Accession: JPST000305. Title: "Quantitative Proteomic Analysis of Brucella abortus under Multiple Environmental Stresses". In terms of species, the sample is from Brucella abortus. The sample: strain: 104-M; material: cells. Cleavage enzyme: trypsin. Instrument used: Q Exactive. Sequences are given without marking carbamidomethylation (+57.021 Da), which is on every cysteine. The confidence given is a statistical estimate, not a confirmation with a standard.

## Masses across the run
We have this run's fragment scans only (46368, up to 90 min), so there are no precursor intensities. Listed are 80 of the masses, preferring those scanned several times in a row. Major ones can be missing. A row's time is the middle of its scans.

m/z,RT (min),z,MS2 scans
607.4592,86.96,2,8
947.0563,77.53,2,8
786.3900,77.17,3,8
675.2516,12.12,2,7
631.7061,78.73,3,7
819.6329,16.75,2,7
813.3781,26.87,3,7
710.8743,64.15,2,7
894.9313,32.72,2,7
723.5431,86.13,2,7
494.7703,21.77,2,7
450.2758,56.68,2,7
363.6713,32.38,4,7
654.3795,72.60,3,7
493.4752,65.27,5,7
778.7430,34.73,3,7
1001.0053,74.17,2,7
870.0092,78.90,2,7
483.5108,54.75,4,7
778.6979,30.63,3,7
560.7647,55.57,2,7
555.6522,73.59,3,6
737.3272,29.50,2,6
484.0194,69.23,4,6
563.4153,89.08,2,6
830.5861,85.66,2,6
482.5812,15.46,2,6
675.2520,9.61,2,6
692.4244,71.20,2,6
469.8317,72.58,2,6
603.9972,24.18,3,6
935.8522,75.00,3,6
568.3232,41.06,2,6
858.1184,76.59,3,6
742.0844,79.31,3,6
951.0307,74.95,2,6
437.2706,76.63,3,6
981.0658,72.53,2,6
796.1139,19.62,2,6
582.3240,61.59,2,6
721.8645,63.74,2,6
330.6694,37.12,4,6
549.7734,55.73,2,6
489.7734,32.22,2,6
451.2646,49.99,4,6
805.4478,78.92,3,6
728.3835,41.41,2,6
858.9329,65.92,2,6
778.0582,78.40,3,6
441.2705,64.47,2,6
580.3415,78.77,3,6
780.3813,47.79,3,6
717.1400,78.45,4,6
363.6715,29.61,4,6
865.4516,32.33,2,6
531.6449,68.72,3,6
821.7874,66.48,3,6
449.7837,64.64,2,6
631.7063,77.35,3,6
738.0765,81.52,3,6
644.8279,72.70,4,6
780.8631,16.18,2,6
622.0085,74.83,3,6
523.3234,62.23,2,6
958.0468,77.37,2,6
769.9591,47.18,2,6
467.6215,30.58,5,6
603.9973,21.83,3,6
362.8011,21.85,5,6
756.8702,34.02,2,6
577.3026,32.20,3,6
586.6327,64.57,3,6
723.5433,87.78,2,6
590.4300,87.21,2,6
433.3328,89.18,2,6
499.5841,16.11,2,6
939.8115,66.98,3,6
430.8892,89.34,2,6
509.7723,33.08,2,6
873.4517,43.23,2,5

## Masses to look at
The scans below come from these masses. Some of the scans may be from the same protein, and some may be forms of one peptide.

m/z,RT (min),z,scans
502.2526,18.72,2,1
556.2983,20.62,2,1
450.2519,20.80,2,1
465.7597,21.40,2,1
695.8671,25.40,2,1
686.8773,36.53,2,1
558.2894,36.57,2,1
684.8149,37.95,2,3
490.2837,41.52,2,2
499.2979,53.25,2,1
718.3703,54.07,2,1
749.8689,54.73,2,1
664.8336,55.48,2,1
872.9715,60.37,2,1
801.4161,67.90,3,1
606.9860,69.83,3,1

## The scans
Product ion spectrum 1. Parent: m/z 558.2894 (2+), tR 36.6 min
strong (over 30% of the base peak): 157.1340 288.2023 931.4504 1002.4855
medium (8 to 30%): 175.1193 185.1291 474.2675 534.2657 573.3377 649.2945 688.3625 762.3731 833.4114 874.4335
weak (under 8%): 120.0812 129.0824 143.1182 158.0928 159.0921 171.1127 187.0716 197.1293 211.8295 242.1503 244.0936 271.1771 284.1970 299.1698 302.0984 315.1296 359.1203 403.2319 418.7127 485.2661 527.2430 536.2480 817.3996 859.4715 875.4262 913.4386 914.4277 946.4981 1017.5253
Matched peaks: 175.1193 -> y1, 288.2023 -> y2, 403.2319 -> y3, 474.2675 -> y4, 573.3377 -> y5, 688.3625 -> y6, 817.3996 -> y7, 874.4335 -> y8, 931.4504 -> y9, 1002.4855 -> y10, 185.1291 -> b2, 242.1503 -> b3, 299.1698 -> b4, 158.0928 -> y1-17, 271.1771 -> y2-17, 913.4386 -> y9-18, 914.4277 -> y9-17, 157.1340 -> a2, 143.1182 -> int(VA-28), 171.1127 -> int(VA), 187.0716 -> int(GE), 244.0936 -> int(GGE), 302.0984 -> int(GED), 315.1296 -> int(AGGE), 359.1203 -> int(GGED)
Putative peptide: LAGGEDVADLR - high, 99%
From: 3-phosphoshikimate 1-carboxyvinyltransferase (aroA, P0C100)

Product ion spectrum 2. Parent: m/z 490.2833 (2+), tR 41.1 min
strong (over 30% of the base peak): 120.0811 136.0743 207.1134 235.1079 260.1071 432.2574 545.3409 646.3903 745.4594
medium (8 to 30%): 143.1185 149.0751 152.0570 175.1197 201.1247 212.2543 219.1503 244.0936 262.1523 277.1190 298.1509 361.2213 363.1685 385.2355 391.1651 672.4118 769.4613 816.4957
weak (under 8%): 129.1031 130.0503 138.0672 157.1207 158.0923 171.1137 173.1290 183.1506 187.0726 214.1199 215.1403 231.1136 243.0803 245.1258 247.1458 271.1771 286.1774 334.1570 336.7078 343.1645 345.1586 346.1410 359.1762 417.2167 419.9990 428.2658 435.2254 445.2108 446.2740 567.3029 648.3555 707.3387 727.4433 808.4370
Matched peaks: 175.1197 -> y1, 262.1523 -> y2, 361.2213 -> y3, 432.2574 -> y4, 545.3409 -> y5, 646.3903 -> y6, 745.4594 -> y7, 816.4957 -> y8, 235.1079 -> b2, 435.2254 -> b4, 158.0923 -> y1-17, 245.1258 -> y2-17, 727.4433 -> y7-18, 417.2167 -> b4-18, 207.1134 -> a2, 143.1185 -> int(AV-28), 171.1137 -> int(AV), 173.1290 -> int(VT-28), 201.1247 -> int(VT), 215.1403 -> int(TL), 286.1774 -> int(TLA), 136.0743 -> Y immonium
Putative peptide: YAVTLAVSR - high, 99%
From: Uncharacterized protein (BruAb1_0710, Q57E49)

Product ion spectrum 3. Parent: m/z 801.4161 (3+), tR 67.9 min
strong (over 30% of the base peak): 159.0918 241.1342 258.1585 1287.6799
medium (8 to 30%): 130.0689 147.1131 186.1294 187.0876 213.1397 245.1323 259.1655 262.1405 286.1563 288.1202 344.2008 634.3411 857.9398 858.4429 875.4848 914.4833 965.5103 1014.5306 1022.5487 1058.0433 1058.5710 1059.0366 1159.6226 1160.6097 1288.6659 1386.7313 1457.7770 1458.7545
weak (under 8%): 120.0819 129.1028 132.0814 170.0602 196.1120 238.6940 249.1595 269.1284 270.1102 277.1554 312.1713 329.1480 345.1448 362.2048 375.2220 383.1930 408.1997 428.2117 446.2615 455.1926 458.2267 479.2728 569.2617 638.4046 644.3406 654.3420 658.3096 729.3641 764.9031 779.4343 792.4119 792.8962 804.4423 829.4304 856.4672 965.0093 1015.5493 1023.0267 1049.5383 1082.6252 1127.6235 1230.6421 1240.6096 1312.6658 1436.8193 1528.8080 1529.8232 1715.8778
Matched peaks: nothing assigned
Putative peptide: unassigned
Seems to contain ions of: WVADTLGEAAVGAHFAAVSTALDK, charge 3, m/z 800.75; its peaks: 147.1131 -> y1, 262.1405 -> y2, 286.1563 -> b2, 375.2220 -> y3, 446.2615 -> y4, 634.3411 -> y6, 804.4423 -> y8, 875.4848 -> y9, 1022.5487 -> y10, 1230.6421 -> y12, 1386.7313 -> y14, 1457.7770 -> y15, 1528.8080 -> y16

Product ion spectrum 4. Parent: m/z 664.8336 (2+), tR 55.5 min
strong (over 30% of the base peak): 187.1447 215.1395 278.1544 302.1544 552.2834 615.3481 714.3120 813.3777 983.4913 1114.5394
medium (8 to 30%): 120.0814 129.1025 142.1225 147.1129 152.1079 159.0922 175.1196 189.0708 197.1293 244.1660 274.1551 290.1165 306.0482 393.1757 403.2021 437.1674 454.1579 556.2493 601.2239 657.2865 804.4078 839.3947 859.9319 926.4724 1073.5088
Matched peaks: 147.1129 -> y1, 278.1544 -> y2, 393.1757 -> y3, 556.2493 -> y4, 657.2865 -> y5, 714.3120 -> y6, 813.3777 -> y7, 926.4724 -> y8, 983.4913 -> y9, 1114.5394 -> y10, 215.1395 -> b2, 403.2021 -> b4, 615.3481 -> b6, 129.1025 -> y1-18, 197.1293 -> b2-18, 187.1447 -> a2, 189.0708 -> int(MG), 290.1165 -> int(TMG), 302.1544 -> int(MGL), 437.1674 -> int(GTYD)
Putative peptide: LTMGLVGTYDMK - high, 99%
From: 3-phosphoshikimate 1-carboxyvinyltransferase (aroA, P0C100)

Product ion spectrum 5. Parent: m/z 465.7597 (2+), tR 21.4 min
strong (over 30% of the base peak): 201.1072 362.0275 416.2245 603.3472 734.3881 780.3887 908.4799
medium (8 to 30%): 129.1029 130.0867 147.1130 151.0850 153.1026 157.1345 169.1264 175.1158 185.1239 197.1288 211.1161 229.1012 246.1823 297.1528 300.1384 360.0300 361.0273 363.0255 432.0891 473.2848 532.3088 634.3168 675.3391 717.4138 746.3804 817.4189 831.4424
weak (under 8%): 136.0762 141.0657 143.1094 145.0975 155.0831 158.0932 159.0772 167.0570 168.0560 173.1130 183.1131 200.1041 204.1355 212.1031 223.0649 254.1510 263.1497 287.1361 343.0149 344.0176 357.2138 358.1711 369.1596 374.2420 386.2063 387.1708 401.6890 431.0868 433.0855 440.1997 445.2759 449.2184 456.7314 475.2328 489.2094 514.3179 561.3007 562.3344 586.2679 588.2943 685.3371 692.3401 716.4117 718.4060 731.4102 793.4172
Matched peaks: 147.1130 -> y1, 246.1823 -> y2, 374.2420 -> y3, 445.2759 -> y4, 532.3088 -> y5, 603.3472 -> y6, 734.3881 -> y7, 831.4424 -> y8, 416.2245 -> y8^2, 197.1288 -> b2, 685.3371 -> b7, 129.1029 -> y1-18, 130.0867 -> y1-17, 357.2138 -> y3-17, 287.1361 -> int(SAQ), 300.1384 -> int(PMA), 358.1711 -> int(ASAQ), 386.2063 -> int(SAQV), 387.1708 -> int(PMAS), 586.2679 -> int(PMASAQ)
Putative peptide: VPMASAQVK - high, 99%
From: 3-phosphoshikimate 1-carboxyvinyltransferase (aroA, P0C100)

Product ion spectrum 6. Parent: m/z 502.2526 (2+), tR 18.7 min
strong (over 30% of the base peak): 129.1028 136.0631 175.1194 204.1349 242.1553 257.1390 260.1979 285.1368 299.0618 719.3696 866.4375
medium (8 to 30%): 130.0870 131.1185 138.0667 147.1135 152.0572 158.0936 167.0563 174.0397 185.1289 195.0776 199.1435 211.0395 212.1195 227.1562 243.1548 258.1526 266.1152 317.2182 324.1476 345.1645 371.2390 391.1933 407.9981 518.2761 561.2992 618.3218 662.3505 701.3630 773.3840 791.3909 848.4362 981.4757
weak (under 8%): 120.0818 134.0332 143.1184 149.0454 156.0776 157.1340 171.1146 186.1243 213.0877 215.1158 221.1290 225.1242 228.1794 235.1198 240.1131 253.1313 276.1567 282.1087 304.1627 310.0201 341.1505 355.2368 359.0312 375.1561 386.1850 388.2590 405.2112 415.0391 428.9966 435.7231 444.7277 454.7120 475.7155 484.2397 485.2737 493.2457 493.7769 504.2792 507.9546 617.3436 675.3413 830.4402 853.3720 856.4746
Matched peaks: 175.1194 -> y1, 561.2992 -> y5, 618.3218 -> y6, 719.3696 -> y7, 866.4375 -> y8, 285.1368 -> b2, 386.1850 -> b3, 158.0936 -> y1-17, 215.1158 -> y2-17, 701.3630 -> y7-18, 257.1390 -> a2, 493.2457 -> prec-18^2, 120.0818 -> F immonium
Putative peptide: HFTGSEIGR - high, 99%
From: Uncharacterized protein (BruAb1_0710, Q57E49)

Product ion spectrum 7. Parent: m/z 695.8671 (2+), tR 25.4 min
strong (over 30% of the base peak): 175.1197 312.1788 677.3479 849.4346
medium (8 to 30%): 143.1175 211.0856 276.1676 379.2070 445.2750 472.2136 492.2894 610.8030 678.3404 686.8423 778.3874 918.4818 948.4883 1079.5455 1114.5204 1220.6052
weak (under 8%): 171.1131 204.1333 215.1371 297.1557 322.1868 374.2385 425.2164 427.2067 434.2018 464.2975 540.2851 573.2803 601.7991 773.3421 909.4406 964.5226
Matched peaks: 175.1197 -> y1, 312.1788 -> y2, 427.2067 -> y3, 540.2851 -> y4, 677.3479 -> y5, 778.3874 -> y6, 849.4346 -> y7, 425.2164 -> y7^2, 948.4883 -> y8, 1220.6052 -> y12, 610.8030 -> y12^2, 171.1131 -> b2, 964.5226 -> b11, 1079.5455 -> b12, 601.7991 -> y12-18^2, 143.1175 -> a2
Putative peptide: GLGGGTVATHLDHR - high, 99%
From: 3-phosphoshikimate 1-carboxyvinyltransferase (aroA, P0C100)

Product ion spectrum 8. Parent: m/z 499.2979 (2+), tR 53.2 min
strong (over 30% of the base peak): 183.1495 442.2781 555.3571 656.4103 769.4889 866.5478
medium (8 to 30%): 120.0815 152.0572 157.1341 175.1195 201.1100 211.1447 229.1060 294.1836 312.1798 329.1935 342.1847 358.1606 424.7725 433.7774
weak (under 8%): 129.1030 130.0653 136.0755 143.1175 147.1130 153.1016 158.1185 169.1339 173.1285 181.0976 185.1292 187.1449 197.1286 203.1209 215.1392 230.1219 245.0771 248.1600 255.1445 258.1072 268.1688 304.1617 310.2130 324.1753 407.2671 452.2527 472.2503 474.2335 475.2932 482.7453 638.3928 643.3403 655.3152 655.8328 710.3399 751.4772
Matched peaks: 175.1195 -> y1, 329.1935 -> y3, 442.2781 -> y4, 555.3571 -> y5, 656.4103 -> y6, 769.4889 -> y7, 866.5478 -> y8, 433.7774 -> y8^2, 342.1847 -> b3, 255.1445 -> y2-17, 751.4772 -> y7-18, 424.7725 -> y8-18^2, 324.1753 -> b3-18, 183.1495 -> int(PL-28), 187.1449 -> int(LT-28), 197.1286 -> int(LT-18), 211.1447 -> int(PL), 215.1392 -> int(LT)
Putative peptide: MPLTLIGPR - high, 99%
From: 3-phosphoshikimate 1-carboxyvinyltransferase (aroA, P0C100)

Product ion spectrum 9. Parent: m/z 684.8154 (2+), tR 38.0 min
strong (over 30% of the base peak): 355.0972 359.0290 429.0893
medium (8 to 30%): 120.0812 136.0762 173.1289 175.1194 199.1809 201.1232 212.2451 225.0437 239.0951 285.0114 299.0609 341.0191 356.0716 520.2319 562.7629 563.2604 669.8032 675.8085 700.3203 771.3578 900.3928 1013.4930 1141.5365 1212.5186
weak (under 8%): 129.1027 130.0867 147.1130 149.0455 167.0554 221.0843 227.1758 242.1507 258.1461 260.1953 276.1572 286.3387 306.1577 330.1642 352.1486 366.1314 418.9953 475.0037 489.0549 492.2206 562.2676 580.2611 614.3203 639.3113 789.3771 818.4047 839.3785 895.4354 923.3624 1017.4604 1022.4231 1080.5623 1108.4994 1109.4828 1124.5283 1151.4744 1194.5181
Matched peaks: nothing assigned
Putative peptide: not identified

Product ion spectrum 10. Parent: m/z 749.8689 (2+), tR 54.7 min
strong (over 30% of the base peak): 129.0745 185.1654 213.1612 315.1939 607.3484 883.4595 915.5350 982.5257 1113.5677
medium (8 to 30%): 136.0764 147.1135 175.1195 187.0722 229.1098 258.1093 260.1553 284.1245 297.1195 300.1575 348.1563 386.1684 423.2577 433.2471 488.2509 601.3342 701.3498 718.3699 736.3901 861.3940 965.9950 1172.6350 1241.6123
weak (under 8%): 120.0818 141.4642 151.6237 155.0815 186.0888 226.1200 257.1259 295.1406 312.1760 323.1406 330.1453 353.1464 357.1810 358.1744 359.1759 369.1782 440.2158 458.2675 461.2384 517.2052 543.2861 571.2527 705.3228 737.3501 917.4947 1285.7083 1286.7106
Matched peaks: 147.1135 -> y1, 423.2577 -> y3, 607.3484 -> y5, 736.3901 -> y6, 883.4595 -> y7, 982.5257 -> y8, 1113.5677 -> y9, 258.1093 -> b3, 386.1684 -> b5, 517.2052 -> b6, 297.1195 -> b4-18, 358.1744 -> a5, 187.0722 -> int(EG), 330.1453 -> int(PSY-18), 348.1563 -> int(PSY), 359.1759 -> int(GAMV), 461.2384 -> int(PSYI), 120.0818 -> F immonium, 136.0764 -> Y immonium
Putative peptide: GAEGAMVFEPSYIK - high, 99%
From: Pseudoazurin (BruAb2_0898, Q576Z9)

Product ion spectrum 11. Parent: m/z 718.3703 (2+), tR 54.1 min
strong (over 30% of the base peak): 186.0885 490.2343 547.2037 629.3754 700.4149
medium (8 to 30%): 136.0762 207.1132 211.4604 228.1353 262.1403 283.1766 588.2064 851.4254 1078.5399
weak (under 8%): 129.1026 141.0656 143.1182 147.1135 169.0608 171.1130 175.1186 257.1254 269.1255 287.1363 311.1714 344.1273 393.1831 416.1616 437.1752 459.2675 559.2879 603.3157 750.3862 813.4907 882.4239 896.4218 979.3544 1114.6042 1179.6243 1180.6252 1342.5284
Matched peaks: 147.1135 -> y1, 262.1403 -> y2, 393.1831 -> y3, 490.2343 -> y4, 603.3157 -> y5, 750.3862 -> y6, 851.4254 -> y7, 1179.6243 -> y11, 186.0885 -> b2, 257.1254 -> b3, 129.1026 -> y1-18, 169.0608 -> b2-17, 287.1363 -> int(AGGT), 344.1273 -> int(PMD), 1180.6252 -> y11+i
Putative peptide: ANAGGTITFIPMDK - high, 99%
From: Pseudoazurin (BruAb2_0898, Q576Z9)

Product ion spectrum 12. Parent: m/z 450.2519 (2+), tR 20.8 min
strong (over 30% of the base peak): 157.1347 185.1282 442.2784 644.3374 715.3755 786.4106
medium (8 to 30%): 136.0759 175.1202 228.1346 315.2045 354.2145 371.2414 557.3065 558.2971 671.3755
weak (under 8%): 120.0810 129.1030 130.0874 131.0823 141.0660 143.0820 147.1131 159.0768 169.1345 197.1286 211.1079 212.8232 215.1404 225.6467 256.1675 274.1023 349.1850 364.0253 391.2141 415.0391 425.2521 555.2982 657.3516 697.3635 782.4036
Matched peaks: 175.1202 -> y1, 371.2414 -> y3, 442.2784 -> y4, 557.3065 -> y5, 644.3374 -> y6, 715.3755 -> y7, 786.4106 -> y8, 185.1282 -> b2, 256.1675 -> b3, 354.2145 -> y3-17, 425.2521 -> y4-17, 697.3635 -> y7-18, 349.1850 -> y7-18^2, 157.1347 -> a2, 131.0823 -> int(AS-28), 141.0660 -> int(AS-18), 143.0820 -> int(AA), 159.0768 -> int(AS), 169.1345 -> int(PV-28), 197.1286 -> int(PV), 274.1023 -> int(ASD)
Putative peptide: LAASDAPVR - high, 99%
From: Uncharacterized protein (BruAb1_0710, Q57E49)

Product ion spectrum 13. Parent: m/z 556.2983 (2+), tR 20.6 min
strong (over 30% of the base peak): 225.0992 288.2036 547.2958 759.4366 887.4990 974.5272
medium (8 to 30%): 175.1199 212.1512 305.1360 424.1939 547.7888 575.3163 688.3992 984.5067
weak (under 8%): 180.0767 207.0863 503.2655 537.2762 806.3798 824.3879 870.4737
Matched peaks: 175.1199 -> y1, 288.2036 -> y2, 575.3163 -> y5, 688.3992 -> y6, 759.4366 -> y7, 887.4990 -> y8, 974.5272 -> y9, 225.0992 -> b2, 424.1939 -> b4, 537.2762 -> b5, 824.3879 -> b8, 870.4737 -> y8-17, 207.0863 -> b2-18, 806.3798 -> b8-18, 547.2958 -> prec-18^2, 547.7888 -> prec-17^2
Putative peptide: HSQALTGEIR - high, 99%
From: 3-phosphoshikimate 1-carboxyvinyltransferase (aroA, P0C100)

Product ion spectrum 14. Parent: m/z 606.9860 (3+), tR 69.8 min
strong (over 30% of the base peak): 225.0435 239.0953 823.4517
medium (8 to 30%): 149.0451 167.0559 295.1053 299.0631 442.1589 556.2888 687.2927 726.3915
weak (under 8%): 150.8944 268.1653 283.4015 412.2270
Matched peaks: 556.2888 -> y4, 726.3915 -> y6, 823.4517 -> y7, 412.2270 -> y7^2, 687.2927 -> b7, 442.1589 -> b5-17, 268.1653 -> int(IPG)
Putative peptide: QSAGDIDPVIPGLYAFR - fairly high, 90%
From: Uncharacterized protein (BruAb1_0710, Q57E49)

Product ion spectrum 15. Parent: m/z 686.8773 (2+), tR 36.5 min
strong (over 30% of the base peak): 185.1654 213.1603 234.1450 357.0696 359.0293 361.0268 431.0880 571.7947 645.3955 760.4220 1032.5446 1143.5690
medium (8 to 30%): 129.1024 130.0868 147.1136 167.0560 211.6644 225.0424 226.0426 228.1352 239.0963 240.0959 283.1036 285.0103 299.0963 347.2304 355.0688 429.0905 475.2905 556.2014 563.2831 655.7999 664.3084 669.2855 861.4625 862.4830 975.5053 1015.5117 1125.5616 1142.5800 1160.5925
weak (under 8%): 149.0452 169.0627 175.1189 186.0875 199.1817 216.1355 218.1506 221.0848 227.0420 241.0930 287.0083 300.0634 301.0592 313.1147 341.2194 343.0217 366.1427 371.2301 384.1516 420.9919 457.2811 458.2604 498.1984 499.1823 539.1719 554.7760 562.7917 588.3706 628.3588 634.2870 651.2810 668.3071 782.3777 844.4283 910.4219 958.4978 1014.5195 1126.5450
Matched peaks: 147.1136 -> y1, 234.1450 -> y2, 347.2304 -> y3, 475.2905 -> y4, 588.3706 -> y5, 645.3955 -> y6, 760.4220 -> y7, 861.4625 -> y8, 975.5053 -> y9, 1032.5446 -> y10, 1160.5925 -> y11, 213.1603 -> b2, 341.2194 -> b3, 129.1024 -> y1-18, 130.0868 -> y1-17, 216.1355 -> y2-18, 457.2811 -> y4-18, 458.2604 -> y4-17, 958.4978 -> y9-17, 1014.5195 -> y10-18, 1015.5117 -> y10-17, 1142.5800 -> y11-18, 1143.5690 -> y11-17, 571.7947 -> y11-18^2, 185.1654 -> a2, 186.0875 -> int(QG), 228.1352 -> int(VQ)
Putative peptide: LVQGNTDGLQLSK - high, 99%
From: Uncharacterized protein (BruAb1_0710, Q57E49)

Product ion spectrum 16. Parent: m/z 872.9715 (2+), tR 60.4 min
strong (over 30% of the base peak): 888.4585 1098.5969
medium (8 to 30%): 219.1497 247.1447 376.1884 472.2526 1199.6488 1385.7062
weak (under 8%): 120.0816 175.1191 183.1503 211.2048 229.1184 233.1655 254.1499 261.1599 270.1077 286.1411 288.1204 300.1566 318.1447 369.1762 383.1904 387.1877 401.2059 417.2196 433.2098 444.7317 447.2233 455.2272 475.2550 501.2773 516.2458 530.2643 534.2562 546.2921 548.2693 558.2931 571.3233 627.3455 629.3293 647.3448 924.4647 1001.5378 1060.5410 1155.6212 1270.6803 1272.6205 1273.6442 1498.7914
Matched peaks: 175.1191 -> y1, 472.2526 -> y4, 571.3233 -> y5, 888.4585 -> y8, 444.7317 -> y8^2, 1001.5378 -> y9, 501.2773 -> y9^2, 1098.5969 -> y10, 1199.6488 -> y11, 1270.6803 -> y12, 1385.7062 -> y13, 1498.7914 -> y14, 247.1447 -> b2, 475.2550 -> b4, 546.2921 -> b5, 647.3448 -> b6, 455.2272 -> y4-17, 629.3293 -> b6-18, 219.1497 -> a2, 229.1184 -> int(ID), 233.1655 -> int(FI-28), 261.1599 -> int(FI), 270.1077 -> int(DAT-18), 288.1204 -> int(DAT), 300.1566 -> int(IDA), 318.1447 -> int(PGY), 376.1884 -> int(FID), 401.2059 -> int(IDAT), 447.2233 -> int(FIDA), 120.0816 -> F immonium
Putative peptide: VFIDATPLPGYVPAER - high, 99%
From: Uncharacterized protein (BruAb1_0710, Q57E49)

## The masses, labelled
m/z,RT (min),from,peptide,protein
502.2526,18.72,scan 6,HFTGSEIGR,Uncharacterized protein (Q57E49)
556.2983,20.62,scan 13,HSQALTGEIR,aroA
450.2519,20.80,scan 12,LAASDAPVR,Uncharacterized protein (Q57E49)
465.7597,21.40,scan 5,VPMASAQVK,aroA
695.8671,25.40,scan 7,GLGGGTVATHLDHR,aroA
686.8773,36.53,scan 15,LVQGNTDGLQLSK,Uncharacterized protein (Q57E49)
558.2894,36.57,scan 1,LAGGEDVADLR,aroA
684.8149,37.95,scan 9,unassigned,-
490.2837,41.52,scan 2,YAVTLAVSR,Uncharacterized protein (Q57E49)
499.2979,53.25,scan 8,MPLTLIGPR,aroA
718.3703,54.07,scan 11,ANAGGTITFIPMDK,Pseudoazurin (Q576Z9)
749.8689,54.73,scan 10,GAEGAMVFEPSYIK,Pseudoazurin (Q576Z9)
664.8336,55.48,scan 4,LTMGLVGTYDMK,aroA
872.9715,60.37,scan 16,VFIDATPLPGYVPAER,Uncharacterized protein (Q57E49)
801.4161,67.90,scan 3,unassigned,-
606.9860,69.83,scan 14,QSAGDIDPVIPGLYAFR,Uncharacterized protein (Q57E49)

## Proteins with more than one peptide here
- Scans 1, 4, 5, 7, 8 and 13: 6 peptides of 3-phosphoshikimate 1-carboxyvinyltransferase (aroA, P0C100). These scans cover residues 14-23, 105-116, 152-160, 169-177, 295-305 and 389-402 of its 450 residues.
- Scans 2, 6, 12, 14, 15 and 16: 6 peptides of Uncharacterized protein (BruAb1_0710, Q57E49). These scans cover residues 25-33, 51-75, 77-85 and 117-146 of its 187 residues.
- Scans 10 and 11: 2 peptides of Pseudoazurin (BruAb2_0898, Q576Z9). These scans cover residues 34-61 of its 146 residues.